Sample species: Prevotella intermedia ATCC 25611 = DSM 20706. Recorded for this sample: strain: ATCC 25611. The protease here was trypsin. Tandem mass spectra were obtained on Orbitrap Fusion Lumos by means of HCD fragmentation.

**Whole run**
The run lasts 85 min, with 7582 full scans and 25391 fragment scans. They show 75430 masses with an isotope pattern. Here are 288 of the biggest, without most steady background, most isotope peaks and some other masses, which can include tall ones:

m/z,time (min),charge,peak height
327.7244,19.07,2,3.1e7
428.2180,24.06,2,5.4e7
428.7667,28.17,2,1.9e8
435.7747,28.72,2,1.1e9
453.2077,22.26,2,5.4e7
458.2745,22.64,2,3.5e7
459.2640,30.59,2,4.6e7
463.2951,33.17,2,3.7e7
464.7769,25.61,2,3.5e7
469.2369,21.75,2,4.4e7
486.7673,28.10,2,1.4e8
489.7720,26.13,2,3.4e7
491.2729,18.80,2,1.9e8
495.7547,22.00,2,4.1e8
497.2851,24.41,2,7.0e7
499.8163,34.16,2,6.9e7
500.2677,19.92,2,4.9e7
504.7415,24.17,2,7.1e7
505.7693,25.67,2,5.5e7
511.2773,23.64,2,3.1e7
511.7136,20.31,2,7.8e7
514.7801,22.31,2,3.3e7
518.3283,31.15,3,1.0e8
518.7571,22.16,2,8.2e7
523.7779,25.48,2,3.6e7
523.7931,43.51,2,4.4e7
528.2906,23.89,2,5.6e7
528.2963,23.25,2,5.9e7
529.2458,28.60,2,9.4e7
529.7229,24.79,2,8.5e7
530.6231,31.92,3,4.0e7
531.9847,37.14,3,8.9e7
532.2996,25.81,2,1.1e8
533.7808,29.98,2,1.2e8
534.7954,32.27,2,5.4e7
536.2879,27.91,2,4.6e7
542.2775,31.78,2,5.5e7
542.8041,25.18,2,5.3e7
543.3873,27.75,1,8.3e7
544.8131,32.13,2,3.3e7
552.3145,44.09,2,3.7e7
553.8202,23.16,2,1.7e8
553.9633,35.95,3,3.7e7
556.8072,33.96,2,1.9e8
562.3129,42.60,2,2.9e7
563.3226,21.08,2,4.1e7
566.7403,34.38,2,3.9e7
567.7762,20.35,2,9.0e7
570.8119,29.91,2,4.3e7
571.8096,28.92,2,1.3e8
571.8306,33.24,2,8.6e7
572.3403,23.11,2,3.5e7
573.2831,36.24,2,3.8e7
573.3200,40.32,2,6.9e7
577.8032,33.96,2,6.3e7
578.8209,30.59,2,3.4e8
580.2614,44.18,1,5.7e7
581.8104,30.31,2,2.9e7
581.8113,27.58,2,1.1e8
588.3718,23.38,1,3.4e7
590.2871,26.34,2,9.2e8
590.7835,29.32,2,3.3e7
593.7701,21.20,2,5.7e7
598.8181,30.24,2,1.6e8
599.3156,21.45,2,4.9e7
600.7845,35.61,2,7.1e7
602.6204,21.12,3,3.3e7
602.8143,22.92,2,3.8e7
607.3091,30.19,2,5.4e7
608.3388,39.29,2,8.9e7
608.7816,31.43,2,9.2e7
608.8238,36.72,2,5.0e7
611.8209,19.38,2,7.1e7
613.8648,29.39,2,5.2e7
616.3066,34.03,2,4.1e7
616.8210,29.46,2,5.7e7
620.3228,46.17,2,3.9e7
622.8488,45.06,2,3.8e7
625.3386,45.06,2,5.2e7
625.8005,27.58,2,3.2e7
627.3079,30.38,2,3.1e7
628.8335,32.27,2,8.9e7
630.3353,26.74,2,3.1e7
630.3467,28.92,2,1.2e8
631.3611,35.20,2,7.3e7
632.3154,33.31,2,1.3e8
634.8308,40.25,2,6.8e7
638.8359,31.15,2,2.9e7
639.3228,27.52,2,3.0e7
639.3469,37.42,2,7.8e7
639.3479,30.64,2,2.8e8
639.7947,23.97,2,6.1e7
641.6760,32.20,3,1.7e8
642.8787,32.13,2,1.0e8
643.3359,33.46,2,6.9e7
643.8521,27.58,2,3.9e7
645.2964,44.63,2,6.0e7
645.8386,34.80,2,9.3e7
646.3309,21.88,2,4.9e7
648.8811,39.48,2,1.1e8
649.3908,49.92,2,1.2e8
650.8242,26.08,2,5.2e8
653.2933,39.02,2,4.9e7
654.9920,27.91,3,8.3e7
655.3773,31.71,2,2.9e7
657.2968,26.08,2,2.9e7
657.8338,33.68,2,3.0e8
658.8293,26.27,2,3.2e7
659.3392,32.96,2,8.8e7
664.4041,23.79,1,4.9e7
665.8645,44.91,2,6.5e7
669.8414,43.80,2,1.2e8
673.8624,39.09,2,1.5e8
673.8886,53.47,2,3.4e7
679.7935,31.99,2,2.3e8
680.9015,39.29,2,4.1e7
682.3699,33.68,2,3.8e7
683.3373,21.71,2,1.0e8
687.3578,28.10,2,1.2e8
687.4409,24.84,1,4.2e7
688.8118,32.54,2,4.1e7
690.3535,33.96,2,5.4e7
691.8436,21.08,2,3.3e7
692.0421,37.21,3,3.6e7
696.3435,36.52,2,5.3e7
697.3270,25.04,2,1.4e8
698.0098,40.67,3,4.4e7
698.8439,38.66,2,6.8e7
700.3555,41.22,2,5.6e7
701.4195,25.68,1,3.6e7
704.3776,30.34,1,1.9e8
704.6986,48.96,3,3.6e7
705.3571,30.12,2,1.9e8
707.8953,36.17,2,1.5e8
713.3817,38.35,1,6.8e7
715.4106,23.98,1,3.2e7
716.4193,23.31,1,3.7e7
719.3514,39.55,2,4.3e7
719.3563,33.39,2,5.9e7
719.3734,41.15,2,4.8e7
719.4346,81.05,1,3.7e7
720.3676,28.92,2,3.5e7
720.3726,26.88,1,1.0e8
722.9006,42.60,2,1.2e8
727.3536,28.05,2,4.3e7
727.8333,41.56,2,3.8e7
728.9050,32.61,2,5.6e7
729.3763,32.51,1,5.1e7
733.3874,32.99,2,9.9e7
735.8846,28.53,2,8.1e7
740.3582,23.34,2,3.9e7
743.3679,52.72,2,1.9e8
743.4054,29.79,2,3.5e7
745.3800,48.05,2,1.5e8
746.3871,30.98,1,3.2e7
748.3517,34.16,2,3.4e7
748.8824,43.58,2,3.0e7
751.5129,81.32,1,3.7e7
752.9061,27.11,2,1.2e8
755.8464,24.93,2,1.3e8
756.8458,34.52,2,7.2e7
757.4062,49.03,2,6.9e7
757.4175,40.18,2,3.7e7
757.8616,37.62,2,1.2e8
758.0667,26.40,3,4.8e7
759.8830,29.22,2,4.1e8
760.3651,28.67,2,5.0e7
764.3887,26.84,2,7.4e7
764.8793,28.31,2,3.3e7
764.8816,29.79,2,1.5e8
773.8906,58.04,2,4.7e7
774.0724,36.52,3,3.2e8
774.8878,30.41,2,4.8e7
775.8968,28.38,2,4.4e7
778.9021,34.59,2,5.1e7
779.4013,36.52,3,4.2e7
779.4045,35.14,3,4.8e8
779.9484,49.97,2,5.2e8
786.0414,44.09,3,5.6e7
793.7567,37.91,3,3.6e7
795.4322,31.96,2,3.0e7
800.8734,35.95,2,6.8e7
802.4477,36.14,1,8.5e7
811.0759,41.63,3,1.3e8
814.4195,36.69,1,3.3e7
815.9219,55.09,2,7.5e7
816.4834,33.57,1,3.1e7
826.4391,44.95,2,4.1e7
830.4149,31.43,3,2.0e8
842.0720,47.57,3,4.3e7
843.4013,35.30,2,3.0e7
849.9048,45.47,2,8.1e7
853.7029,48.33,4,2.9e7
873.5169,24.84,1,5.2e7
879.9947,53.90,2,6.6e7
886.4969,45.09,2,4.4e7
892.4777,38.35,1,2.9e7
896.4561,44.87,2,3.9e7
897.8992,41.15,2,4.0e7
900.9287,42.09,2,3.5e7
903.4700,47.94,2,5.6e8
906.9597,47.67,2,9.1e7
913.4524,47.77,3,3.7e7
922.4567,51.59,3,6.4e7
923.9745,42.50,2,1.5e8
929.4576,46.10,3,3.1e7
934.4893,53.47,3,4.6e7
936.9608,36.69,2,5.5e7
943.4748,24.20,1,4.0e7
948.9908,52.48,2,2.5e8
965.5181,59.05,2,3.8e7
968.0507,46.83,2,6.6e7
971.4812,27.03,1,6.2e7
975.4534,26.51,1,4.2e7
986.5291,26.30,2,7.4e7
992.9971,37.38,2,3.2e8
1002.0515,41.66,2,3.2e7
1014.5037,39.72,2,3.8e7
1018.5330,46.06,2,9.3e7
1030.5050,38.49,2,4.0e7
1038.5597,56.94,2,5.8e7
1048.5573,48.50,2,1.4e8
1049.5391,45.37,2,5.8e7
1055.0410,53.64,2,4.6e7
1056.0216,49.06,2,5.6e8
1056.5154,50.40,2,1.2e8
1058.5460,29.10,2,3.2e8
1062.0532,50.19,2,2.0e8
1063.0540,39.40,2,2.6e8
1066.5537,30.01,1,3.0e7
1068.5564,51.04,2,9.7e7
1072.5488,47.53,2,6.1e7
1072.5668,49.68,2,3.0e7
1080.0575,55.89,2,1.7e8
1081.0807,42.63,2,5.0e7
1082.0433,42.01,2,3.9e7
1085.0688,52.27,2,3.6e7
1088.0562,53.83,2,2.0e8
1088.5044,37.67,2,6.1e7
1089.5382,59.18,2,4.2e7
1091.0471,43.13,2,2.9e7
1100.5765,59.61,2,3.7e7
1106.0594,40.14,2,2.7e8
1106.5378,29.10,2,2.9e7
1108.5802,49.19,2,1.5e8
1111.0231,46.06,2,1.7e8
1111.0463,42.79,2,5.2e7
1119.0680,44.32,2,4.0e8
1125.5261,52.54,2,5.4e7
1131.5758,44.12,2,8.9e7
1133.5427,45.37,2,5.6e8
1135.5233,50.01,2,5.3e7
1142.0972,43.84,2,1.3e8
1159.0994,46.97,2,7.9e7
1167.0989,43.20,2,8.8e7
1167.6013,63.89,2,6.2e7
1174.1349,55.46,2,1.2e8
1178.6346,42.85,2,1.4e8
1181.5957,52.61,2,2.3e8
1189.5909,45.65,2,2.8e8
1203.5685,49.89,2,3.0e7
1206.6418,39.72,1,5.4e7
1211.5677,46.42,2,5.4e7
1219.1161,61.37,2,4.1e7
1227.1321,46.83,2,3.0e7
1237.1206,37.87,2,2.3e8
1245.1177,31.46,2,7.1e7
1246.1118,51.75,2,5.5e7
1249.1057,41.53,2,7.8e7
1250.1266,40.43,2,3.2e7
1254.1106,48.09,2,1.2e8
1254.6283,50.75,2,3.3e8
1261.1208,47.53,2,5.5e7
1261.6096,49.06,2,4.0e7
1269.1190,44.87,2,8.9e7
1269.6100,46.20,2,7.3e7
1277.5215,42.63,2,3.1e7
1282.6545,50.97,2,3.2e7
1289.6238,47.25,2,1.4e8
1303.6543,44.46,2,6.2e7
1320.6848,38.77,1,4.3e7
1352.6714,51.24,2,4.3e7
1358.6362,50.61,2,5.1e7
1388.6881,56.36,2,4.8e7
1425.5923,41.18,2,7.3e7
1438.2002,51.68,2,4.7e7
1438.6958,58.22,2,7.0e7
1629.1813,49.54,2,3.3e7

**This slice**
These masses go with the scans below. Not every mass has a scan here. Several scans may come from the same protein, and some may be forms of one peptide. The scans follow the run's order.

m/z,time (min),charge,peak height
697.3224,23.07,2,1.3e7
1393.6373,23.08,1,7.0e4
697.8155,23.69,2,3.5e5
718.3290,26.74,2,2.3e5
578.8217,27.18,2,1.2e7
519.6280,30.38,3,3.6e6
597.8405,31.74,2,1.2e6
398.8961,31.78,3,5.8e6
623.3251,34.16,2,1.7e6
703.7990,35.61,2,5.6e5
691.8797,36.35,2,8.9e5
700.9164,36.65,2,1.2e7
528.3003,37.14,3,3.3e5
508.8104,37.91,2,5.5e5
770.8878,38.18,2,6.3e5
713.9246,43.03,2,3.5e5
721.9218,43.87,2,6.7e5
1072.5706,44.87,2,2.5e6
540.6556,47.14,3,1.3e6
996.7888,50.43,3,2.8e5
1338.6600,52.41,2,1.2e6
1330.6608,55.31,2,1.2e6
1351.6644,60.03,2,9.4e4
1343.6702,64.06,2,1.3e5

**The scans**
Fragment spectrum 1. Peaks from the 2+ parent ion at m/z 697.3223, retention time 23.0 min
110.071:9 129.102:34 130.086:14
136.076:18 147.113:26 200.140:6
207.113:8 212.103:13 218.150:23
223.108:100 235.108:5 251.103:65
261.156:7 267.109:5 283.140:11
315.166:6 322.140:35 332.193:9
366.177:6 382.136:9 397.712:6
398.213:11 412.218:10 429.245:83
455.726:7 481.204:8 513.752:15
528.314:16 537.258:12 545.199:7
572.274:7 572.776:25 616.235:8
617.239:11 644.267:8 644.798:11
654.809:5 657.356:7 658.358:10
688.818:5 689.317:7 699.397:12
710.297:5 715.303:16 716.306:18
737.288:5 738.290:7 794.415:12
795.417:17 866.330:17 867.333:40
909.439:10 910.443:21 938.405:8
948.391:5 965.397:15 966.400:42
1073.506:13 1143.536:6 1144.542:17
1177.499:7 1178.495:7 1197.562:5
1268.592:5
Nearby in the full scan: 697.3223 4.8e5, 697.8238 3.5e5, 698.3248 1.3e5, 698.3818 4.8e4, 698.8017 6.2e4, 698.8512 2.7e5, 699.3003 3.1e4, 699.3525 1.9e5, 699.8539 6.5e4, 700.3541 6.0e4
Proposed peptide: SYAYDHEVPNAK
ID confidence: near certain, 99%
Explained peaks: 110.071 Imm-H | 129.102 y1-H2O | 130.086 y1-NH3 | 136.076 Imm-Y | 147.113 y1 | 200.140 y2-H2O | 207.113 internal YA-CO | 212.103 internal PN | 218.150 y2 | 223.108 a2 | 235.108 internal YA | 251.103 b2 | 267.109 internal HE | 283.140 internal PNA | 315.166 y3-NH3 | 322.140 b3 | 332.193 y3 | 366.177 internal HEV | 382.136 internal DHE | 397.712 y7^2 | 412.218 y4-NH3 | 429.245 y4 | 481.204 internal DHEV | 528.314 y5 | 545.199 internal YDHE | 572.274 y10^2 | 644.798 y11-H2O^2 | 657.356 y6 | 737.288 b6 | 794.415 y7 | 866.330 b7 | 909.439 y8 | 965.397 b8 | 1143.536 y10

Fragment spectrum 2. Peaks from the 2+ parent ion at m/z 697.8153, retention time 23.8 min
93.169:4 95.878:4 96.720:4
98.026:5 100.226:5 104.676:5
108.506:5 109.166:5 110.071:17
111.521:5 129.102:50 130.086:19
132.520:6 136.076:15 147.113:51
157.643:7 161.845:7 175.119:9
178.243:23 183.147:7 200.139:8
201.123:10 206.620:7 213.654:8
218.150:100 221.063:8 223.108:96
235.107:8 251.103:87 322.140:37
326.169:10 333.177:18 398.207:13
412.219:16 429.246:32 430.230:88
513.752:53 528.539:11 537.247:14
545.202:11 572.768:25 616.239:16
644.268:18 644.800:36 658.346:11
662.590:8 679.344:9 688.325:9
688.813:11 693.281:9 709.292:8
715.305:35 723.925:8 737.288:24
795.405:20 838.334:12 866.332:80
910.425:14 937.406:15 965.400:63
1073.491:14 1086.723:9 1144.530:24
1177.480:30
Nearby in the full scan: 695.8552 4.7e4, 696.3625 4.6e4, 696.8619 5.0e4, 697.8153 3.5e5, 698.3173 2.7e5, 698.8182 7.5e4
Compared with scan 1, this peptide measures about 0.99 Da heavier. The peaks in common include that scan's b2, b3, b6, b7, b8, y1 and y2. Moved by the same mass, divided by the ion's charge: scan 1's y3 to 333.177, y4 to 430.230, y6 to 658.346, y7 to 795.405, y7^2 to 398.207.
Proposed peptide: SYAYDHEVPN[Deamidated]AK
ID confidence: near certain, 99%
Explained peaks: 110.071 Imm-H | 129.102 y1-H2O | 130.086 y1-NH3 | 136.076 Imm-Y | 147.113 y1 | 200.139 y2-H2O | 201.123 y2-NH3 | 218.150 y2 | 223.108 a2 | 235.107 internal YA | 251.103 b2 | 322.140 b3 | 326.169 internal EVP | 333.177 y3 | 398.207 y7^2 | 412.219 y4-H2O | 430.230 y4 | 537.247 y9^2 | 545.202 internal YDHE | 572.768 y10^2 | 658.346 y6 | 688.813 prec-H2O^2 | 709.292 a6 | 737.288 b6 | 795.405 y7 | 838.334 a7 | 866.332 b7 | 910.425 y8 | 937.406 a8 | 965.400 b8 | 1073.491 y9 | 1144.530 y10 | 1177.480 b10

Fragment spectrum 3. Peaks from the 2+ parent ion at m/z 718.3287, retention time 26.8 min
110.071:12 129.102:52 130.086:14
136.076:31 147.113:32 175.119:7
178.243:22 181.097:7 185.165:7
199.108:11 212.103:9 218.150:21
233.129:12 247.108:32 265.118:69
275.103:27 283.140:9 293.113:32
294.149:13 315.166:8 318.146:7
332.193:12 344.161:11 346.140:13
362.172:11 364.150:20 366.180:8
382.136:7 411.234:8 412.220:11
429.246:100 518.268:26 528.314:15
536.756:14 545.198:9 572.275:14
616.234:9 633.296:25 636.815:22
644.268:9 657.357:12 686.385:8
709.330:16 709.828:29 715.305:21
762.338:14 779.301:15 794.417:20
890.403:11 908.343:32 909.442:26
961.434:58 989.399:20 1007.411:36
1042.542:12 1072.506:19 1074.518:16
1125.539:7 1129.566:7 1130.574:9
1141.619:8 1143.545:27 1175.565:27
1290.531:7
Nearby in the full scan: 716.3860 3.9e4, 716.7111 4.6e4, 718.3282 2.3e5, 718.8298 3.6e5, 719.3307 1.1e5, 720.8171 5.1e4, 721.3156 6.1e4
Relative to scan 1, the neutral mass is about 42.01 Da heavier. Shared peaks include scan 1's y3, y4, y5, y6, y7, y8, y10 and y10^2. Shifted by that mass: that scan's b2 to 293.113, b3 to 364.150, b6 to 779.301, b7 to 908.343, b8 to 1007.411.
Proposed peptide: [Acetyl]-SYAYDHEVPNAK
ID confidence: very likely, 85%
Next best: another sequence or form - long shot, 15%
Explained peaks: 110.071 Imm-H | 129.102 y1-H2O | 130.086 y1-NH3 | 136.076 Imm-Y | 147.113 y1 | 212.103 internal PN | 218.150 y2 | 265.118 a2 | 275.103 b2-H2O | 283.140 internal PNA | 293.113 b2 | 315.166 y3-NH3 | 332.193 y3 | 346.140 b3-H2O | 364.150 b3 | 366.180 internal HEV | 382.136 internal DHE | 411.234 y4-H2O | 412.220 y4-NH3 | 429.246 y4 | 528.314 y5 | 536.756 y9^2 | 545.198 internal YDHE | 572.275 y10^2 | 657.357 y6 | 709.330 prec-H2O^2 | 779.301 b6 | 794.417 y7 | 908.343 b7 | 909.442 y8 | 989.399 b8-H2O | 1007.411 b8 | 1072.506 y9 | 1125.539 y10-H2O | 1143.545 y10

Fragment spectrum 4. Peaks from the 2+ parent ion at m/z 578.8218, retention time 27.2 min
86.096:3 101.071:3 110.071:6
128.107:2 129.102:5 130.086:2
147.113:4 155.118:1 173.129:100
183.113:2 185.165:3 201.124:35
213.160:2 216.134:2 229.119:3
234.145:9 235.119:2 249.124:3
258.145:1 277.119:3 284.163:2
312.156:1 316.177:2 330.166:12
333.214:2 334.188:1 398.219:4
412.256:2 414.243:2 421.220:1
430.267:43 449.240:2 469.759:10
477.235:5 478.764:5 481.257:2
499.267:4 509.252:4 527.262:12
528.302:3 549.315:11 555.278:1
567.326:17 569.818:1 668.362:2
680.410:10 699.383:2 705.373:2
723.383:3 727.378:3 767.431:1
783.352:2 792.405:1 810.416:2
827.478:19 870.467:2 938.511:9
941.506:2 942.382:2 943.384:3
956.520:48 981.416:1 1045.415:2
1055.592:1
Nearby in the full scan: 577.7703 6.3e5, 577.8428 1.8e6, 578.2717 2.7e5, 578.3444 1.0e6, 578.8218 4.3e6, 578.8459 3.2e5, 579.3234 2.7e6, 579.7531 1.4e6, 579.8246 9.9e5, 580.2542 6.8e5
Proposed peptide: TVEFIHPVSK
ID confidence: near certain, 99%
Explained peaks: 86.096 Imm-L/I | 110.071 Imm-H | 129.102 y1-H2O | 130.086 y1-NH3 | 147.113 y1 | 173.129 a2 | 183.113 b2-H2O | 201.124 b2 | 216.134 y2-H2O | 229.119 internal VE | 234.145 y2 | 235.119 internal HP | 249.124 internal EF-CO | 277.119 internal EF | 284.163 internal PVS | 312.156 b3-H2O | 330.166 b3 | 333.214 y3 | 334.188 internal HPV | 398.219 internal FIH | 412.256 y4-H2O | 414.243 y7^2 | 421.220 internal HPVS | 430.267 y4 | 449.240 a4 | 469.759 y8-H2O^2 | 477.235 b4 | 478.764 y8^2 | 527.262 internal EFIH | 528.302 y9^2 | 549.315 y5-H2O | 567.326 y5 | 569.818 prec-H2O^2 | 680.410 y6 | 699.383 a6 | 727.378 b6 | 827.478 y7 | 938.511 y8-H2O | 956.520 y8 | 1055.592 y9

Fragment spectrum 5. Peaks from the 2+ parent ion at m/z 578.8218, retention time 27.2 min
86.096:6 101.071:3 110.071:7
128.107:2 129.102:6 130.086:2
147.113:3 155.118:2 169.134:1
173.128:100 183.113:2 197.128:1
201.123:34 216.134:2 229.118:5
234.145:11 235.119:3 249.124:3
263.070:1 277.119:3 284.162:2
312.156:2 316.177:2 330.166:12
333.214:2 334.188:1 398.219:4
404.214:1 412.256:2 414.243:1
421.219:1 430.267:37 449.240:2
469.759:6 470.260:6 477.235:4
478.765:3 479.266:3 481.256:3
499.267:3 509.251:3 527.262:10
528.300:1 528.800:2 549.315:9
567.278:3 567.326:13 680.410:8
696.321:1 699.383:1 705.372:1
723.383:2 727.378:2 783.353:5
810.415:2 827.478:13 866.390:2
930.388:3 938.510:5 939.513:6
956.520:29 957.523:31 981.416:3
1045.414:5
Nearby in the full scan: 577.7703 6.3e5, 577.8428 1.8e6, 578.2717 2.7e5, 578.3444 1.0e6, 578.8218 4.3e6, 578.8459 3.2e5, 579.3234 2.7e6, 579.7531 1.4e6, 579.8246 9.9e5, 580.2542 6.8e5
The same precursor as scan 4 and at about the same time. Recurring here: scan 4's y4, y5, y6, y7, y7^2, y8, y8^2 and y9^2.
Proposed peptide: TVEFIHPVSK
ID confidence: near certain, 99%
Explained peaks: 86.096 Imm-L/I | 110.071 Imm-H | 129.102 y1-H2O | 130.086 y1-NH3 | 147.113 y1 | 169.134 internal PV-CO | 173.128 a2 | 183.113 b2-H2O | 197.128 internal PV | 201.123 b2 | 216.134 y2-H2O | 229.118 internal VE | 234.145 y2 | 235.119 internal HP | 249.124 internal EF-CO | 277.119 internal EF | 284.162 internal PVS | 312.156 b3-H2O | 330.166 b3 | 333.214 y3 | 334.188 internal HPV | 398.219 internal FIH | 412.256 y4-H2O | 414.243 y7^2 | 421.219 internal HPVS | 430.267 y4 | 449.240 a4 | 469.759 y8-H2O^2 | 470.260 y8-H2O^2 isotope | 477.235 b4 | 478.765 y8^2 | 479.266 y8^2 isotope | 527.262 internal EFIH | 528.300 y9^2 | 549.315 y5-H2O | 567.326 y5 | 680.410 y6 | 699.383 a6 | 727.378 b6 | 827.478 y7 | 938.510 y8-H2O | 939.513 y8-H2O isotope | 956.520 y8 | 957.523 y8 isotope

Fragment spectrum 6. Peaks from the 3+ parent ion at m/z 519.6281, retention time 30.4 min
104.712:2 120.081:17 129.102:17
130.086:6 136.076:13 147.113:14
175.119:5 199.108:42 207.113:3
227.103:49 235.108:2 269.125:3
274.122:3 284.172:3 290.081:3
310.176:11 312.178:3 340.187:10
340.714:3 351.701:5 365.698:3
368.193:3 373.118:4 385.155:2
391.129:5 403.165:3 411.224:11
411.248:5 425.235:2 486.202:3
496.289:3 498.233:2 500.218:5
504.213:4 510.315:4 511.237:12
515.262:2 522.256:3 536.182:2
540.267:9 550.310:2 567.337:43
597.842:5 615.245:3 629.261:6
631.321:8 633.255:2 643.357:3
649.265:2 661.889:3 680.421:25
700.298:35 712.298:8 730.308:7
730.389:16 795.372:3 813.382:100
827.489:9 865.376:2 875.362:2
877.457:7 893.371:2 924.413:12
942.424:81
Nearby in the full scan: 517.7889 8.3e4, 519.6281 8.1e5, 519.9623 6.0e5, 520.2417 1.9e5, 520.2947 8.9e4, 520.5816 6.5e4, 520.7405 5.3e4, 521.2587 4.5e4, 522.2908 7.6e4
Proposed peptide: YAKPGNVFLGVVHR
ID confidence: near certain, 99%
Explained peaks: 120.081 Imm-F | 136.076 Imm-Y | 175.119 y1 | 207.113 a2 | 235.108 b2 | 269.125 internal PGN | 284.172 y5^2 | 312.178 y2 | 340.714 y6^2 | 365.698 b7^2 | 368.193 internal PGNV | 411.248 y3 | 510.315 y4 | 515.262 internal PGNVF | 550.310 y5-NH3 | 567.337 y5 | 597.842 y11^2 | 631.321 b6 | 661.889 y12^2 | 680.421 y6 | 730.389 b7 | 827.489 y7 | 877.457 b8

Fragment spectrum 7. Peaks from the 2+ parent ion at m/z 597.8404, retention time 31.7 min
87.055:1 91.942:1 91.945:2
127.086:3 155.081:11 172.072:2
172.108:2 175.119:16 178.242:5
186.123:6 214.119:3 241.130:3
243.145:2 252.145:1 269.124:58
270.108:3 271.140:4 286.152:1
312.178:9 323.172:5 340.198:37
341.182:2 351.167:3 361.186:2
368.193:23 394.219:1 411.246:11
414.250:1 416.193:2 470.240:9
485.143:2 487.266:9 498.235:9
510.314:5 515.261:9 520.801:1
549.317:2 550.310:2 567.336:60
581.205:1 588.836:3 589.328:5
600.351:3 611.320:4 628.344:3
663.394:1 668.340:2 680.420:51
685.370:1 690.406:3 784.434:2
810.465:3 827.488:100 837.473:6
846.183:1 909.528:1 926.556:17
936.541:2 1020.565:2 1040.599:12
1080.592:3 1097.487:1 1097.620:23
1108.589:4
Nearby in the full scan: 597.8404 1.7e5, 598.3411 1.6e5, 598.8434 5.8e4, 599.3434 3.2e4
Against scan 6, this peptide measures about 362.20 Da lighter. Recurring here: scan 6's y1, y2, y3, y4, y5, y6 and y7. Shifted by that mass: that scan's b6 to 269.124 (b3 here), b7 to 368.193 (b4 here), b8 to 515.261 (b5 here).
Proposed peptide: PGNVFLGVVHR
ID confidence: near certain, 99%
Explained peaks: 87.055 Imm-N | 127.086 a2 | 155.081 b2 | 172.072 internal GN | 175.119 y1 | 186.123 internal NV-CO | 214.119 internal NV | 241.130 a3 | 269.124 b3 | 271.140 internal GNV | 312.178 y2 | 340.198 a4 | 351.167 b4-NH3 | 361.186 internal NVF | 368.193 b4 | 394.219 y3-NH3 | 411.246 y3 | 414.250 y7^2 | 487.266 a5 | 498.235 b5-NH3 | 510.314 y4 | 515.261 b5 | 520.801 y9^2 | 549.317 y10^2 | 550.310 y5-NH3 | 567.336 y5 | 588.836 prec-H2O^2 | 589.328 prec-NH3^2 | 600.351 a6 | 611.320 b6-NH3 | 628.344 b6 | 663.394 y6-NH3 | 668.340 b7-NH3 | 680.420 y6 | 685.370 b7 | 784.434 b8 | 810.465 y7-NH3 | 827.488 y7 | 909.528 y8-NH3 | 926.556 y8 | 1020.565 b10 | 1040.599 y9 | 1080.592 y10-NH3 | 1097.620 y10

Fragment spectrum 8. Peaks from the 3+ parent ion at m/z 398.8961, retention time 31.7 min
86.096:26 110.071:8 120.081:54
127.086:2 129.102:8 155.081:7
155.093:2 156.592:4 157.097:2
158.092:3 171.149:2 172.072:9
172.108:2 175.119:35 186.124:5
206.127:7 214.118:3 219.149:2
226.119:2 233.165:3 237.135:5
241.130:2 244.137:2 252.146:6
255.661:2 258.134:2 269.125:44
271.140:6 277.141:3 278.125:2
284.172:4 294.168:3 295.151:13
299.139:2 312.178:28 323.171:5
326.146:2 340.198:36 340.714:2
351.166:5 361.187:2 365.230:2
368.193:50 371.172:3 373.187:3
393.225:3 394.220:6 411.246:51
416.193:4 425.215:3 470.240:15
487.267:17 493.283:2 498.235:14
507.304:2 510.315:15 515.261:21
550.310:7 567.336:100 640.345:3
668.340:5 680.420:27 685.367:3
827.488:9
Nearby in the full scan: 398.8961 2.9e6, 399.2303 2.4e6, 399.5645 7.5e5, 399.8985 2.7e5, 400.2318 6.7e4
Same neutral mass as scan 7, at another charge and at about the same time. Shared peaks include that scan's b7, y1, y2, y3, y4, y5, y6 and y7.
Proposed peptide: PGNVFLGVVHR
ID confidence: near certain, 99%
Explained peaks: 86.096 Imm-L/I | 110.071 Imm-H | 120.081 Imm-F | 127.086 a2 | 129.102 internal GV-CO | 155.081 b2 | 156.592 y2^2 | 157.097 internal GV | 158.092 y1-NH3 | 172.072 internal GN | 175.119 y1 | 186.124 internal NV-CO | 206.127 y3^2 | 214.118 internal NV | 237.135 internal VH | 241.130 a3 | 255.661 y4^2 | 269.125 b3 | 271.140 internal GNV | 284.172 y5^2 | 294.168 y2-H2O | 295.151 y2-NH3 | 312.178 y2 | 340.198 a4 | 340.714 y6^2 | 351.166 b4-NH3 | 361.187 internal NVF | 368.193 b4 | 393.225 internal GVVH | 394.220 y3-NH3 | 411.246 y3 | 487.267 a5 | 493.283 y4-NH3 | 498.235 b5-NH3 | 510.315 y4 | 515.261 b5 | 550.310 y5-NH3 | 567.336 y5 | 668.340 b7-NH3 | 680.420 y6 | 685.367 b7 | 827.488 y7

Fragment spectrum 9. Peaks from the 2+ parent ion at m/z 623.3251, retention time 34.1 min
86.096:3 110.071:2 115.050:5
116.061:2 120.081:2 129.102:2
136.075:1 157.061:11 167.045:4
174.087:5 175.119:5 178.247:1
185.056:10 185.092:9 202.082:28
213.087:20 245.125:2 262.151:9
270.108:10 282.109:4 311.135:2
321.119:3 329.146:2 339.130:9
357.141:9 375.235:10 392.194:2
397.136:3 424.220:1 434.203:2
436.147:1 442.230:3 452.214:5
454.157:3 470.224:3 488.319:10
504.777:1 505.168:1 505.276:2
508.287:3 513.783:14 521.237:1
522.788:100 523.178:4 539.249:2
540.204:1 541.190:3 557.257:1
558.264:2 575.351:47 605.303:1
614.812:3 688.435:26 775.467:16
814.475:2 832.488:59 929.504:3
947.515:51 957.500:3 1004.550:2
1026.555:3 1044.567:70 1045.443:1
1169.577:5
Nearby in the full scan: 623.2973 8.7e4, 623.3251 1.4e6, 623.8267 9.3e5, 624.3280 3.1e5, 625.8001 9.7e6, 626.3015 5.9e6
Proposed peptide: SNPDGSISLLSR
ID confidence: near certain, 99%
Explained peaks: 86.096 Imm-L/I | 174.087 a2 | 175.119 y1 | 185.056 b2-NH3 | 185.092 internal PD-CO | 202.082 b2 | 213.087 internal PD | 245.125 y2-NH3 | 262.151 y2 | 270.108 internal PDG | 282.109 b3-NH3 | 357.141 internal PDGS | 375.235 y3 | 397.136 b4-NH3 | 454.157 b5-NH3 | 470.224 internal PDGSI | 488.319 y4 | 513.783 y10-H2O^2 | 522.788 y10^2 | 540.204 b6-H2O | 541.190 b6-NH3 | 557.257 internal PDGSIS | 575.351 y5 | 614.812 prec-NH3^2 | 688.435 y6 | 775.467 y7 | 814.475 y8-H2O | 832.488 y8 | 929.504 y9-H2O | 947.515 y9 | 1026.555 y10-H2O | 1044.567 y10

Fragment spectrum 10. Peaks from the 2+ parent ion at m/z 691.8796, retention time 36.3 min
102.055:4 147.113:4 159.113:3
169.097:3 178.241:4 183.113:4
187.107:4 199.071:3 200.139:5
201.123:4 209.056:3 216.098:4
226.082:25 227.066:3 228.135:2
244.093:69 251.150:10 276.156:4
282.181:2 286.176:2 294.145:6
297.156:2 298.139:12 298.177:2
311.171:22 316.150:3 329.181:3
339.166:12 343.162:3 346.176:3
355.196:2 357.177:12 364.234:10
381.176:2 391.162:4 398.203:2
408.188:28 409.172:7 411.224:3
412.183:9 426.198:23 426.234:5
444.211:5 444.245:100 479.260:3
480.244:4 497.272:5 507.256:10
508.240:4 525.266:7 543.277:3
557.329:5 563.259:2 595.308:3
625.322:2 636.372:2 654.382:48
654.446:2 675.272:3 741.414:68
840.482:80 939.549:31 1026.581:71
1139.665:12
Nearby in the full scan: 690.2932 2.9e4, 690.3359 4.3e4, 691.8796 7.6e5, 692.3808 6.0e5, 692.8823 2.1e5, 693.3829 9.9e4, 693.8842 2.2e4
Proposed peptide: ENISVVSPLPAEK
ID confidence: near certain, 99%
Explained peaks: 102.055 a1 | 147.113 y1 | 159.113 internal SV-CO | 169.097 internal PA | 183.113 internal IS-H2O | 187.107 internal SV | 200.139 internal NI-CO | 201.123 internal IS | 216.098 a2 | 226.082 b2-H2O | 227.066 b2-NH3 | 228.135 internal NI | 244.093 b2 | 276.156 y2 | 282.181 internal LPA | 286.176 internal SVV | 298.139 internal PAE | 298.177 internal SPL | 329.181 a3 | 339.166 b3-H2O | 357.177 b3 | 411.224 internal LPAE | 426.198 b4-H2O | 426.234 y4-H2O | 444.211 b4 | 444.245 y4 | 525.266 b5-H2O | 543.277 b5 | 557.329 y5 | 625.322 b6-NH3 | 636.372 y6-H2O | 654.382 y6 | 741.414 y7 | 840.482 y8 | 939.549 y9 | 1026.581 y10 | 1139.665 y11

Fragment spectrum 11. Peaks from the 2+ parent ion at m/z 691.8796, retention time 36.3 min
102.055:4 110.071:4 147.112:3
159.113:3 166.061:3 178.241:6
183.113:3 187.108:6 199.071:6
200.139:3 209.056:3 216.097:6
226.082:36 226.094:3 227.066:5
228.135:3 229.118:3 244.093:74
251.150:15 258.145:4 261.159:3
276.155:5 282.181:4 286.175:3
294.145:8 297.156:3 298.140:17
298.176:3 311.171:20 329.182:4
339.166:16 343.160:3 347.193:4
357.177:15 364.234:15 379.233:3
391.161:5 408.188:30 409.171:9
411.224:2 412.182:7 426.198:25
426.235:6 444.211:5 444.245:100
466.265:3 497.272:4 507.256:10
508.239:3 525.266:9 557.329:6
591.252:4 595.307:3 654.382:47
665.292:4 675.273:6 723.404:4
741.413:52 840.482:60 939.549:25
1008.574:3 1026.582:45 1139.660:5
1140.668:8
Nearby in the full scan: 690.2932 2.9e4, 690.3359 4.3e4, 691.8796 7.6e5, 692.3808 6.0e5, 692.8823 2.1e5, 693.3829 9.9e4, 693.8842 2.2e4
Same precursor as scan 10 and at about the same time. Recurring here: scan 10's y4, y5, y6, y7, y8, y9, y10 and y11.
Proposed peptide: ENISVVSPLPAEK
ID confidence: near certain, 99%
Explained peaks: 102.055 a1 | 147.112 y1 | 159.113 internal SV-CO | 187.108 internal SV | 200.139 internal NI-CO | 216.097 a2 | 226.082 b2-H2O | 227.066 b2-NH3 | 228.135 internal NI | 244.093 b2 | 258.145 y2-H2O | 276.155 y2 | 282.181 internal LPA | 286.175 internal SVV | 298.140 internal PAE | 298.176 internal SPL | 329.182 a3 | 339.166 b3-H2O | 347.193 y3 | 357.177 b3 | 379.233 internal PLPA | 411.224 internal LPAE | 426.198 b4-H2O | 426.235 y4-H2O | 444.211 b4 | 444.245 y4 | 525.266 b5-H2O | 557.329 y5 | 654.382 y6 | 723.404 y7-H2O | 741.413 y7 | 840.482 y8 | 939.549 y9 | 1008.574 y10-H2O | 1026.582 y10 | 1139.660 y11

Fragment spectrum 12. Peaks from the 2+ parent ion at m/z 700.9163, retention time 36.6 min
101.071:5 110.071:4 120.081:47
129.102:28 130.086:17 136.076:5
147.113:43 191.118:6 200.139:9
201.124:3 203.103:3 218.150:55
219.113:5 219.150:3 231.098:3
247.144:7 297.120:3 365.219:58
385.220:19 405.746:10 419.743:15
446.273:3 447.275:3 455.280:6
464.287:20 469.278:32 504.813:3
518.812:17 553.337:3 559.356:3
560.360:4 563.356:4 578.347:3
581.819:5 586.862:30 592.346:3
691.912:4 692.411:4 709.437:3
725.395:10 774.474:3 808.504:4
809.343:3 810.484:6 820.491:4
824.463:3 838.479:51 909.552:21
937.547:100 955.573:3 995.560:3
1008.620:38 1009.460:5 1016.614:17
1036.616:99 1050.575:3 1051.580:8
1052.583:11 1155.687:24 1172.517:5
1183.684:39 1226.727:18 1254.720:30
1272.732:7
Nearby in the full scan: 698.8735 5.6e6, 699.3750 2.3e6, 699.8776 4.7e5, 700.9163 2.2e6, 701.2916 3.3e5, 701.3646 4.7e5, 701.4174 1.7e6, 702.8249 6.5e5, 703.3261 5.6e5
Proposed peptide: LDRPVSGLVVFAK
ID confidence: near certain, 99%
Explained peaks: 120.081 Imm-F | 129.102 y1-H2O | 130.086 y1-NH3 | 147.113 y1 | 191.118 internal FA-CO | 200.139 y2-H2O | 201.124 a2 | 218.150 y2 | 219.113 internal FA | 219.150 internal VF-CO | 247.144 internal VF | 365.219 y3 | 385.220 b3 | 419.743 b8^2 | 446.273 y4-H2O | 464.287 y4 | 469.278 b9^2 | 518.812 b10^2 | 553.337 internal PVSGLV | 563.356 y5 | 578.347 y11-NH3^2 | 586.862 y11^2 | 592.346 b11^2 | 691.912 prec-H2O^2 | 692.411 prec-NH3^2 | 725.395 b7 | 810.484 a8 | 820.491 y8 | 838.479 b8 | 909.552 a9 | 937.547 b9 | 1008.620 a10 | 1016.614 y10 | 1036.616 b10 | 1155.687 y11-NH3 | 1183.684 b11 | 1226.727 a12 | 1254.720 b12

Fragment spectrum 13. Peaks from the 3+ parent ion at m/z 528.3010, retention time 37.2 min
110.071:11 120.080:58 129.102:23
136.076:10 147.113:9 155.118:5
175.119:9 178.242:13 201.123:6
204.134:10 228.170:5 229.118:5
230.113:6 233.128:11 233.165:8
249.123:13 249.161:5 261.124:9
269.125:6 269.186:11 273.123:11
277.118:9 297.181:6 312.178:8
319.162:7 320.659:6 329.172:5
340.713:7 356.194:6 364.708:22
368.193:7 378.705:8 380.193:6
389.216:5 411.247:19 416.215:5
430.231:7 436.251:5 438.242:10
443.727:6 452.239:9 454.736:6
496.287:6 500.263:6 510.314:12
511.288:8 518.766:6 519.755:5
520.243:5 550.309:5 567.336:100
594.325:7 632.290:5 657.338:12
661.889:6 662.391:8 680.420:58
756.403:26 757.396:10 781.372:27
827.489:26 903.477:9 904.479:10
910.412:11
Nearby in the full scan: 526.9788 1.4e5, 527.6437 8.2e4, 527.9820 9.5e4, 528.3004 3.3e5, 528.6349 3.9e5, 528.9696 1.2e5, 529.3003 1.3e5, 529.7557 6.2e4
Relative to scan 6, this peptide measures about 26.02 Da heavier. The peaks in common include scan 6's y2, y3, y4, y5, y6, y6^2, y7 and y12^2. Shifted by that mass, divided by the ion's charge: scan 6's b2 to 261.124, b6 to 657.338, b7 to 756.403, b7^2 to 378.705, b8 to 903.477.
Proposed peptide: [Delta:H(2)C(2)]-YAKPGNVFLGVVHR
ID confidence: likely, 80%
Next best: another sequence or form - long shot, 20%
Explained peaks: 110.071 Imm-H | 120.080 Imm-F | 136.076 Imm-Y | 175.119 y1 | 233.128 a2 | 261.124 b2 | 269.125 internal PGN | 312.178 y2 | 320.659 b6-NH3^2 | 329.172 b6^2 | 340.713 y6^2 | 368.193 internal PGNV | 378.705 b7^2 | 389.216 b3 | 411.247 y3 | 443.727 b8-NH3^2 | 452.239 b8^2 | 500.263 b9-NH3^2 | 510.314 y4 | 550.309 y5-NH3 | 567.336 y5 | 657.338 b6 | 661.889 y12^2 | 662.391 y12^2 isotope | 680.420 y6 | 756.403 b7 | 827.489 y7 | 903.477 b8 | 904.479 b8 isotope

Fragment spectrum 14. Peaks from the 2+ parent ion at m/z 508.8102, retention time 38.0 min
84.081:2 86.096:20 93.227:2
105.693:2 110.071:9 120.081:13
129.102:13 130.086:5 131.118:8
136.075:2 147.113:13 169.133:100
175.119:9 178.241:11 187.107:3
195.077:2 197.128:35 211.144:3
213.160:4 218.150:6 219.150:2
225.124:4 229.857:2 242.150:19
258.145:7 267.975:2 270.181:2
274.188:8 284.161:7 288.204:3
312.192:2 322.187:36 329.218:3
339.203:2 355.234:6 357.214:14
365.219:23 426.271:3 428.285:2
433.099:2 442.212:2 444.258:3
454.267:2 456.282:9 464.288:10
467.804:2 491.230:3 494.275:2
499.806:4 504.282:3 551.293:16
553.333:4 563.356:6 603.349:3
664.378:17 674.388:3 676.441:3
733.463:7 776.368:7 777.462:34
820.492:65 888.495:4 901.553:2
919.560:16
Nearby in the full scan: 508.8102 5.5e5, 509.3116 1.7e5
Against scan 12, the neutral mass is about 384.21 Da lighter. Recurring here: scan 12's y1, y2, y3, y4, y5 and y8. Moved by the same mass: scan 12's b8 to 454.267 (b5 here), b9 to 553.333 (b6 here).
Proposed peptide: PVSGLVVFAK
ID confidence: near certain, 99%
Explained peaks: 84.081 Imm-K-NH3 | 86.096 Imm-L/I | 120.081 Imm-F | 129.102 y1-H2O | 130.086 y1-NH3 | 147.113 y1 | 169.133 a2 | 187.107 internal VS | 197.128 b2 | 213.160 internal LV | 218.150 y2 | 258.145 internal SGL | 270.181 internal GLV | 284.161 b3 | 357.214 internal VSGL | 365.219 y3 | 426.271 a5 | 454.267 b5 | 464.288 y4 | 499.806 prec-H2O^2 | 553.333 b6 | 563.356 y5 | 676.441 y6 | 733.463 y7 | 820.492 y8 | 901.553 y9-H2O | 919.560 y9

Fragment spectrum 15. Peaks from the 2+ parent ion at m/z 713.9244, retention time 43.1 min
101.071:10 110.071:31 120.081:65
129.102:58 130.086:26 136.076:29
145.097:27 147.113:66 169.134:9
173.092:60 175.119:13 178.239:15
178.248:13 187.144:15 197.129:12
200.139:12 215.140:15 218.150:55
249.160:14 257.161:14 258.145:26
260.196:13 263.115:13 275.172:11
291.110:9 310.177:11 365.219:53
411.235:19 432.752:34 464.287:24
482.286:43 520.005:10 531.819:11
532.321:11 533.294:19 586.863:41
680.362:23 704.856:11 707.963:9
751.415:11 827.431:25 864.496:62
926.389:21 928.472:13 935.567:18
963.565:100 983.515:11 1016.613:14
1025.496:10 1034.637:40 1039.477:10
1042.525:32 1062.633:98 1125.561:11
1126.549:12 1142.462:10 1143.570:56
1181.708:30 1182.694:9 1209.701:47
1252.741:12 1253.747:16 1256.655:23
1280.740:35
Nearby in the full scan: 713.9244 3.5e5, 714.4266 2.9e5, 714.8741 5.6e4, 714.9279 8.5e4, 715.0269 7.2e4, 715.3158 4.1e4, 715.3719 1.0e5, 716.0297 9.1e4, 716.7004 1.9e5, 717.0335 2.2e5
Compared with scan 12, the neutral mass is about 26.02 Da heavier. Recurring here: scan 12's y1, y2, y3, y4, y10 and y11^2. Moved by the same mass, divided by the ion's charge: scan 12's b3 to 411.235, b7 to 751.415, b8 to 864.496, b8^2 to 432.752, b9 to 963.565.
Proposed peptide: [Delta:H(2)C(2)]-LDRPVSGLVVFAK
ID confidence: toss-up, 55%
Next best: another sequence or form - toss-up, 45%
Explained peaks: 120.081 Imm-F | 129.102 y1-H2O | 130.086 y1-NH3 | 147.113 y1 | 169.134 internal PV-CO | 197.129 internal PV | 200.139 y2-H2O | 218.150 y2 | 258.145 internal SGL | 365.219 y3 | 411.235 b3 | 432.752 b8^2 | 464.287 y4 | 482.286 b9^2 | 531.819 b10^2 | 532.321 b10^2 isotope | 586.863 y11^2 | 751.415 b7 | 864.496 b8 | 935.567 a9 | 963.565 b9 | 1016.613 y10 | 1034.637 a10 | 1062.633 b10 | 1181.708 a11 | 1209.701 b11 | 1252.741 a12 | 1253.747 a12 isotope | 1280.740 b12

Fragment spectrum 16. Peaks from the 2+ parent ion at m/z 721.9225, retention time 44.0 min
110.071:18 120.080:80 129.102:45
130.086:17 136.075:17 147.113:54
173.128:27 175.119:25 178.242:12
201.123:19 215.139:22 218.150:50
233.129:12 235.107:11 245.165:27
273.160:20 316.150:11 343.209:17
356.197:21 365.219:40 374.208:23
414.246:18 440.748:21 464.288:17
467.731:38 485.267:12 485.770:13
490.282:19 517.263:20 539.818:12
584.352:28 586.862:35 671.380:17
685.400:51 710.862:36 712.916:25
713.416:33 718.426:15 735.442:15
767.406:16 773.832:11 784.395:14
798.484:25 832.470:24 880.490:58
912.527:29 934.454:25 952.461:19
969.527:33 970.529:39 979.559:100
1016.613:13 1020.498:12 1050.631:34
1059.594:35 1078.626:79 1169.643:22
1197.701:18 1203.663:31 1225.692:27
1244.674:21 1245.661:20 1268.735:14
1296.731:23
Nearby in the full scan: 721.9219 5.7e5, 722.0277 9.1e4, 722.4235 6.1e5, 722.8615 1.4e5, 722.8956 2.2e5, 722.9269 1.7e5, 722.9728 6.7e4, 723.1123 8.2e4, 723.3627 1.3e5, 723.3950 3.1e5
Compared with scan 12, this peptide measures about 42.01 Da heavier. Recurring here: that scan's y1, y2, y3, y4, y10 and y11^2. Moved by the same mass, divided by the ion's charge: that scan's b7 to 767.406, b8 to 880.490, b8^2 to 440.748, b9 to 979.559, b9^2 to 490.282.
Proposed peptide: [Acetyl]-LDRPVSGLVVFAK
ID confidence: toss-up, 50%
Next best: another sequence or form - toss-up, 50%
Explained peaks: 120.080 Imm-F | 129.102 y1-H2O | 130.086 y1-NH3 | 147.113 y1 | 201.123 y2-NH3 | 218.150 y2 | 365.219 y3 | 440.748 b8^2 | 464.288 y4 | 490.282 b9^2 | 539.818 b10^2 | 586.862 y11^2 | 712.916 prec-H2O^2 | 713.416 prec-H2O^2 isotope | 767.406 b7 | 880.490 b8 | 979.559 b9 | 1016.613 y10 | 1050.631 a10 | 1078.626 b10 | 1197.701 a11 | 1225.692 b11 | 1268.735 a12 | 1296.731 b12

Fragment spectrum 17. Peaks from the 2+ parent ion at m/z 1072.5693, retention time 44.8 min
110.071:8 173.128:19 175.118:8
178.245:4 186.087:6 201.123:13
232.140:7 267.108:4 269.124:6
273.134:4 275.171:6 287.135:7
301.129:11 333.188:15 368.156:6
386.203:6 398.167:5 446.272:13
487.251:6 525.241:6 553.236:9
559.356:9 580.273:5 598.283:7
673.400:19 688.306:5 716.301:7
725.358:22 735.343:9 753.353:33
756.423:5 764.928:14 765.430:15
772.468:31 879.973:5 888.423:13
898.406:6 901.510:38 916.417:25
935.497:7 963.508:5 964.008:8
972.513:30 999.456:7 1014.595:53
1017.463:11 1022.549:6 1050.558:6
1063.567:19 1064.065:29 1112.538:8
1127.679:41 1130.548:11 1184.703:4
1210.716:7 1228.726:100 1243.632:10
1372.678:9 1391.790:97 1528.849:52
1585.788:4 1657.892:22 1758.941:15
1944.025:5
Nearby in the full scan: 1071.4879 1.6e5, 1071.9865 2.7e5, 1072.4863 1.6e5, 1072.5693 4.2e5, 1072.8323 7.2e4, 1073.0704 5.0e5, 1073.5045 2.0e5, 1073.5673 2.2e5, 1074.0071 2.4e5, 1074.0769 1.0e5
Proposed peptide: TVGQTEHYTLLEVNLLTGR
ID confidence: near certain, 99%
Explained peaks: 110.071 Imm-H | 173.128 a2 | 175.118 y1 | 186.087 internal GQ | 201.123 b2 | 232.140 y2 | 267.108 internal EH | 269.124 internal GQT-H2O | 273.134 internal HY-CO | 287.135 internal GQT | 301.129 internal HY | 333.188 y3 | 368.156 internal TEH | 386.203 b4 | 446.272 y4 | 487.251 b5 | 559.356 y5 | 598.283 b6-H2O | 673.400 y6 | 725.358 a7 | 735.343 b7-H2O | 753.353 b7 | 764.928 y13^2 | 765.430 y13^2 isotope | 772.468 y7 | 879.973 y15^2 | 888.423 a8 | 898.406 b8-H2O | 901.510 y8 | 916.417 b8 | 935.497 y16-NH3^2 | 963.508 y17-H2O^2 | 964.008 y17-NH3^2 | 972.513 y17^2 | 999.456 b9-H2O | 1014.595 y9 | 1017.463 b9 | 1063.567 prec-H2O^2 | 1064.065 prec-NH3^2 | 1112.538 b10-H2O | 1127.679 y10 | 1130.548 b10 | 1210.716 y11-H2O | 1228.726 y11 | 1243.632 b11 | 1372.678 b12 | 1391.790 y12 | 1528.849 y13 | 1585.788 b14 | 1657.892 y14 | 1758.941 y15 | 1944.025 y17

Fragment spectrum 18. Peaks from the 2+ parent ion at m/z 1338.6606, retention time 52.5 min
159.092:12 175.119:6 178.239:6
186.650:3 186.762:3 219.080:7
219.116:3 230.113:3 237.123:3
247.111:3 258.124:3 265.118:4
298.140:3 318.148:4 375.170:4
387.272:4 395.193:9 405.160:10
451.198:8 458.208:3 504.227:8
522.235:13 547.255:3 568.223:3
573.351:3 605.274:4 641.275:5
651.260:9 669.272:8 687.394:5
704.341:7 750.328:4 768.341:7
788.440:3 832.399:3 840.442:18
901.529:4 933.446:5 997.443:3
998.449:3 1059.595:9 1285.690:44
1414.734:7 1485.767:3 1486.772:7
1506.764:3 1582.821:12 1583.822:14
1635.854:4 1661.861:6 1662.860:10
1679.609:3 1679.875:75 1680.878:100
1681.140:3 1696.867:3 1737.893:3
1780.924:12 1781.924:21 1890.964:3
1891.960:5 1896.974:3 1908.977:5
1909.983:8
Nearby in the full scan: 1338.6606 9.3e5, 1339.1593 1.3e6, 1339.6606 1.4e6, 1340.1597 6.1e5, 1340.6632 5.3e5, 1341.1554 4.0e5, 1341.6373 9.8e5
Proposed peptide: TYWAM[Oxidation]VQTPPAEPEGTLTNWLVR
ID confidence: near certain, 99%
Explained peaks: 159.092 Imm-W | 175.119 y1 | 219.080 internal AM[Oxidation] | 230.113 internal QT | 237.123 a2 | 247.111 b2-H2O | 258.124 internal WA | 265.118 b2 | 298.140 internal PAE | 318.148 internal AM[Oxidation]V | 375.170 internal M[Oxidation]VQ | 387.272 y3 | 395.193 internal PPAE | 405.160 internal WAM[Oxidation] | 451.198 b3 | 504.227 b4-H2O | 522.235 b4 | 568.223 internal YWAM[Oxidation] | 573.351 y4 | 605.274 b5-CH4SO | 641.275 a5 | 651.260 b5-H2O | 669.272 b5 | 687.394 y5 | 704.341 b6-CH4SO | 750.328 b6-H2O | 768.341 b6 | 788.440 y6 | 832.399 b7-CH4SO | 840.442 y15^2 | 901.529 y7 | 933.446 b8-CH4SO | 997.443 b8 | 998.449 b8 isotope | 1059.595 y9 | 1285.690 y11 | 1414.734 y12 | 1485.767 y13 | 1582.821 y14 | 1583.822 y14 isotope | 1661.861 y15-H2O | 1662.860 y15-NH3 | 1679.875 y15 | 1680.878 y15 isotope | 1780.924 y16 | 1781.924 y16 isotope | 1890.964 y17-H2O | 1891.960 y17-NH3 | 1908.977 y17 | 1909.983 y17 isotope

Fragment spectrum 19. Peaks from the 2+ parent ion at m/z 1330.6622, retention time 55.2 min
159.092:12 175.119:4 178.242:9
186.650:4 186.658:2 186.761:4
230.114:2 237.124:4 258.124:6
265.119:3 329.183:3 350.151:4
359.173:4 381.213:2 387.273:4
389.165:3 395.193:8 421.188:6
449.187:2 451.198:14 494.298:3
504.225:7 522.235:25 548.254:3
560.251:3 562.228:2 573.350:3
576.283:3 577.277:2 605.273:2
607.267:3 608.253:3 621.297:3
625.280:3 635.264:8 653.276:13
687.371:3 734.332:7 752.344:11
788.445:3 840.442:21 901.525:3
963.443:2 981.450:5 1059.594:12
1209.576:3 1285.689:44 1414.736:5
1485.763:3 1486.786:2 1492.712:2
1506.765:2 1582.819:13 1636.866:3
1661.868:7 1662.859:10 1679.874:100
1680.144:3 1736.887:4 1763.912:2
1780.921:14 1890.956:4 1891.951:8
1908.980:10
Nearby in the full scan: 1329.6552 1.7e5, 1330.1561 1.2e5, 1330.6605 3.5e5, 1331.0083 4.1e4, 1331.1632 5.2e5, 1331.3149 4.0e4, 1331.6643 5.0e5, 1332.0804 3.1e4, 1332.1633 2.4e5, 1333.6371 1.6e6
Against scan 18, the neutral mass is about 16.00 Da lighter. Recurring here: that scan's y11, y12, y13, y14, y15, y15^2, y16 and y17. Moved by the same mass: that scan's b5 to 653.276, b6 to 752.344, b8 to 981.450.
Proposed peptide: TYWAMVQTPPAEPEGTLTNWLVR
ID confidence: near certain, 99%
Explained peaks: 159.092 Imm-W | 175.119 y1 | 230.114 internal QT | 237.124 a2 | 258.124 internal WA | 265.119 b2 | 329.183 internal VQT | 350.151 internal YW | 359.173 internal MVQ | 387.273 y3 | 389.165 internal WAM | 395.193 internal PPAE | 421.188 internal YWA | 451.198 b3 | 504.225 b4-H2O | 522.235 b4 | 573.350 y4 | 625.280 a5 | 635.264 b5-H2O | 653.276 b5 | 734.332 b6-H2O | 752.344 b6 | 788.445 y6 | 840.442 y15^2 | 901.525 y7 | 963.443 b8-H2O | 981.450 b8 | 1059.594 y9 | 1285.689 y11 | 1414.736 y12 | 1485.763 y13 | 1582.819 y14 | 1661.868 y15-H2O | 1662.859 y15-NH3 | 1679.874 y15 | 1780.921 y16 | 1890.956 y17-H2O | 1891.951 y17-NH3 | 1908.980 y17

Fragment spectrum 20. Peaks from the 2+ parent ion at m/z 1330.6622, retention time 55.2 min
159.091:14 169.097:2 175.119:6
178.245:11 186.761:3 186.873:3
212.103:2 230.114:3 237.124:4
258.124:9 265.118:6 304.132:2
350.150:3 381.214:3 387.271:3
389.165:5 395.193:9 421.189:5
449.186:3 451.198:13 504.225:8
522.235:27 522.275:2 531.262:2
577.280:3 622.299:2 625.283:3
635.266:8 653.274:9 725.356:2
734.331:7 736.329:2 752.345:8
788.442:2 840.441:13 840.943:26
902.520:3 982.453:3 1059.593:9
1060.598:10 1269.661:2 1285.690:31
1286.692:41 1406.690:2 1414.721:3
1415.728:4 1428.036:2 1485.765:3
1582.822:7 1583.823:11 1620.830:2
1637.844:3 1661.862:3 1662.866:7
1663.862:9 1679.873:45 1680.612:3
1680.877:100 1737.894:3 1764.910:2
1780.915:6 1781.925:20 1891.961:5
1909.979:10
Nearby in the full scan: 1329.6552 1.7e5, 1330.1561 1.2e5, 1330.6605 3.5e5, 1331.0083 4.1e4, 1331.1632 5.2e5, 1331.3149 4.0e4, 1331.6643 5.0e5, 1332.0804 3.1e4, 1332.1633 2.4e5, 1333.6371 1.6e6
The same precursor as scan 19 and at about the same time. The peaks in common include scan 19's y9, y11, y12, y13, y14, y15, y15^2 and y16.
Proposed peptide: TYWAMVQTPPAEPEGTLTNWLVR
ID confidence: near certain, 99%
Explained peaks: 159.091 Imm-W | 169.097 internal PA | 175.119 y1 | 212.103 internal QT-H2O | 230.114 internal QT | 237.124 a2 | 258.124 internal WA | 265.118 b2 | 350.150 internal YW | 387.271 y3 | 389.165 internal WAM | 395.193 internal PPAE | 421.189 internal YWA | 451.198 b3 | 504.225 b4-H2O | 522.235 b4 | 625.283 a5 | 635.266 b5-H2O | 653.274 b5 | 734.331 b6-H2O | 752.345 b6 | 788.442 y6 | 840.441 y15^2 | 840.943 y15^2 isotope | 1059.593 y9 | 1060.598 y9 isotope | 1285.690 y11 | 1286.692 y11 isotope | 1414.721 y12 | 1415.728 y12 isotope | 1485.765 y13 | 1582.822 y14 | 1583.823 y14 isotope | 1661.862 y15-H2O | 1679.873 y15 | 1780.915 y16 | 1891.961 y17-NH3

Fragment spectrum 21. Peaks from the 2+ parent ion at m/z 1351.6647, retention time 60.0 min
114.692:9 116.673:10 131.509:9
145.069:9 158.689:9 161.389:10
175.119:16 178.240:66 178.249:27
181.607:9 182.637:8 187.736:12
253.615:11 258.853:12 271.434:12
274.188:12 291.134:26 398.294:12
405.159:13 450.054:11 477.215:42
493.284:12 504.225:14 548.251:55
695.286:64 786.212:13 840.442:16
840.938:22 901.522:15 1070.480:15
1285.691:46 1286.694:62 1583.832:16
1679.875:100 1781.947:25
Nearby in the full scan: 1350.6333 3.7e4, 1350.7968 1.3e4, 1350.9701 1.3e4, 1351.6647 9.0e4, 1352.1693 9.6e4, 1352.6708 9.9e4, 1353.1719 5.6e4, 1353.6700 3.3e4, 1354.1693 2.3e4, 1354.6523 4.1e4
Proposed peptide: [Delta:H(2)C(2)]-TYWAM[Oxidation]VQTPPAEPEGTLTNWLVR
ID confidence: toss-up, 40%
Next best: another sequence or form - toss-up, 60%
Explained peaks: 175.119 y1 | 274.188 y2 | 291.134 b2 | 405.159 internal WAM[Oxidation] | 477.215 b3 | 504.225 internal WAM[Oxidation]V | 548.251 b4 | 695.286 b5 | 840.442 y15^2 | 840.938 y15^2 isotope | 901.522 y7 | 1285.691 y11 | 1286.694 y11 isotope | 1679.875 y15

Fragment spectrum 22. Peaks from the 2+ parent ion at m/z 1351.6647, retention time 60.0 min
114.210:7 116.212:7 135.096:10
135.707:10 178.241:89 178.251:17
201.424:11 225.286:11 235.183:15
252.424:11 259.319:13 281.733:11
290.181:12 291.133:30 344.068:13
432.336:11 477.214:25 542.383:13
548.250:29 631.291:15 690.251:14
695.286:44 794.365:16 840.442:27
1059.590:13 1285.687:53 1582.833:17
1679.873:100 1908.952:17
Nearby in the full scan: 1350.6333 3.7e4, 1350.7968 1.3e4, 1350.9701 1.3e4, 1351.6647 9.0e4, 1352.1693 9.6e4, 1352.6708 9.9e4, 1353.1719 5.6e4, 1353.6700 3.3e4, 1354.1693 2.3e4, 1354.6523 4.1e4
Proposed peptide: [Delta:H(2)C(2)]-TYWAM[Oxidation]VQTPPAEPEGTLTNWLVR
ID confidence: toss-up, 40%
Next best: another sequence or form - toss-up, 60%
Explained peaks: 291.133 b2 | 477.214 b3 | 548.250 b4 | 631.291 b5-CH4SO | 695.286 b5 | 840.442 y15^2 | 1059.590 y9 | 1285.687 y11 | 1582.833 y14 | 1679.873 y15

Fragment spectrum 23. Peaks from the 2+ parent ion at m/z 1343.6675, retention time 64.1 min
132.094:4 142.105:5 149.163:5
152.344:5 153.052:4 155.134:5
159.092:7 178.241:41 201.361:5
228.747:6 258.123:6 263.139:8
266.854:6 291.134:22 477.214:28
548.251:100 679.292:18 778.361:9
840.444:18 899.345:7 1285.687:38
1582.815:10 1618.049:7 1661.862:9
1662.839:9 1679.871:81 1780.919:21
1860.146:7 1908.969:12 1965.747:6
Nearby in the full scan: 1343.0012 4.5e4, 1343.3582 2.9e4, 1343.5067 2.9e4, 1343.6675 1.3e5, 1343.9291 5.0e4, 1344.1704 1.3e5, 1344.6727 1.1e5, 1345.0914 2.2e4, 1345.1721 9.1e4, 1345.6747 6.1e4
Proposed peptide: [Delta:H(2)C(2)]-TYWAMVQTPPAEPEGTLTNWLVR
ID confidence: toss-up, 40%
Next best: another sequence or form - toss-up, 60%
Explained peaks: 159.092 Imm-W | 258.123 internal WA | 263.139 a2 | 291.134 b2 | 477.214 b3 | 548.251 b4 | 679.292 b5 | 778.361 b6 | 840.444 y15^2 | 1285.687 y11 | 1582.815 y14 | 1661.862 y15-H2O | 1662.839 y15-NH3 | 1679.871 y15 | 1780.919 y16 | 1908.969 y17

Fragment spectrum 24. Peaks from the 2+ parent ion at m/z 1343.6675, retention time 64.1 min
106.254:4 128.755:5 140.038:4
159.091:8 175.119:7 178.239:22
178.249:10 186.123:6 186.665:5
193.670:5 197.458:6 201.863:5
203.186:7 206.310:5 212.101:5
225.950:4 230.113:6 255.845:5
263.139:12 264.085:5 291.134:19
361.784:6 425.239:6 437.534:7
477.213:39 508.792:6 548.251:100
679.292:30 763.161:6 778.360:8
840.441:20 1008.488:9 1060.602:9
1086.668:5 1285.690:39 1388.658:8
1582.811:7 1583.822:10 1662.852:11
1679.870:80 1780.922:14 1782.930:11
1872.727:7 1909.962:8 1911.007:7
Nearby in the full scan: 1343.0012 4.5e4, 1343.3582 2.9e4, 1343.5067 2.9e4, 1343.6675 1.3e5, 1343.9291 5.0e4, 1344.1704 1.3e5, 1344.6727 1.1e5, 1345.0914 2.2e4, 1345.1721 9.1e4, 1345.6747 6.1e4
Proposed peptide: [Delta:H(2)C(2)]-TYWAMVQTPPAEPEGTLTNWLVR
ID confidence: toss-up, 40%
Next best: another sequence or form - toss-up, 60%
Explained peaks: 159.091 Imm-W | 175.119 y1 | 212.101 internal QT-H2O | 230.113 internal QT | 263.139 a2 | 291.134 b2 | 477.213 b3 | 548.251 b4 | 679.292 b5 | 778.360 b6 | 840.441 y15^2 | 1285.690 y11 | 1582.811 y14 | 1583.822 y14 isotope | 1662.852 y15-NH3 | 1679.870 y15 | 1780.922 y16

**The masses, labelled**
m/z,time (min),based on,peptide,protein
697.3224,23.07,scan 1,SYAYDHEVPNAK,RNA pseudouridine synthase (A0A2G8I1U3)
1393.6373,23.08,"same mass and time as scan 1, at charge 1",SYAYDHEVPNAK,RNA pseudouridine synthase (A0A2G8I1U3)
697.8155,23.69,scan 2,SYAYDHEVPN[Deamidated]AK,RNA pseudouridine synthase (A0A2G8I1U3)
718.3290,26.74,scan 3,[Acetyl]-SYAYDHEVPNAK,RNA pseudouridine synthase (A0A2G8I1U3)
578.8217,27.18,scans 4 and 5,TVEFIHPVSK,RNA pseudouridine synthase (A0A2G8I1U3)
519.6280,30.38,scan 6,YAKPGNVFLGVVHR,RNA pseudouridine synthase (A0A2G8I1U3)
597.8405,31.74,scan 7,PGNVFLGVVHR,RNA pseudouridine synthase (A0A2G8I1U3)
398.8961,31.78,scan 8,PGNVFLGVVHR,RNA pseudouridine synthase (A0A2G8I1U3)
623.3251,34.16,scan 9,SNPDGSISLLSR,RNA pseudouridine synthase (A0A2G8I1U3)
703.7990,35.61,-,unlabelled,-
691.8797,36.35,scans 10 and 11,ENISVVSPLPAEK,RNA pseudouridine synthase (A0A2G8I1U3)
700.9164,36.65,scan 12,LDRPVSGLVVFAK,RNA pseudouridine synthase (A0A2G8I1U3)
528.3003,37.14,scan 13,[Delta:H(2)C(2)]-YAKPGNVFLGVVHR (uncertain),"RNA pseudouridine synthase (A0A2G8I1U3), if the peptide is right"
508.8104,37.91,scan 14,PVSGLVVFAK,RNA pseudouridine synthase (A0A2G8I1U3)
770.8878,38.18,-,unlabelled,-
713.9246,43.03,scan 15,[Delta:H(2)C(2)]-LDRPVSGLVVFAK (uncertain),"RNA pseudouridine synthase (A0A2G8I1U3), if the peptide is right"
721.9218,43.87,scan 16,[Acetyl]-LDRPVSGLVVFAK (uncertain),"RNA pseudouridine synthase (A0A2G8I1U3), if the peptide is right"
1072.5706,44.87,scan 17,TVGQTEHYTLLEVNLLTGR,RNA pseudouridine synthase (A0A2G8I1U3)
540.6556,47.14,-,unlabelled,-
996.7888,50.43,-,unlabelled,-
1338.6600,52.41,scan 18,TYWAM[Oxidation]VQTPPAEPEGTLTNWLVR,RNA pseudouridine synthase (A0A2G8I1U3)
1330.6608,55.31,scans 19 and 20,TYWAMVQTPPAEPEGTLTNWLVR,RNA pseudouridine synthase (A0A2G8I1U3)
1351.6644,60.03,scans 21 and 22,[Delta:H(2)C(2)]-TYWAM[Oxidation]VQTPPAEPEGTLTNWLVR (only a guess),"RNA pseudouridine synthase (A0A2G8I1U3), if the peptide is right"
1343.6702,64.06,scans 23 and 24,[Delta:H(2)C(2)]-TYWAMVQTPPAEPEGTLTNWLVR (only a guess),"RNA pseudouridine synthase (A0A2G8I1U3), if the peptide is right"

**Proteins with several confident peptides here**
- Scans 1, 2, 3, 4, 5, 6, 7, 8, 9, 10, 11, 12, 14, 17, 18, 19 and 20: 10 peptides of RNA pseudouridine synthase (CTI16_10880, A0A2G8I1U3). These scans cover residues 43-69, 89-111, 118-129, 137-155 and 181-215 of its 222 residues. Scans 13, 15, 16, 21, 22, 23 and 24 may belong here too.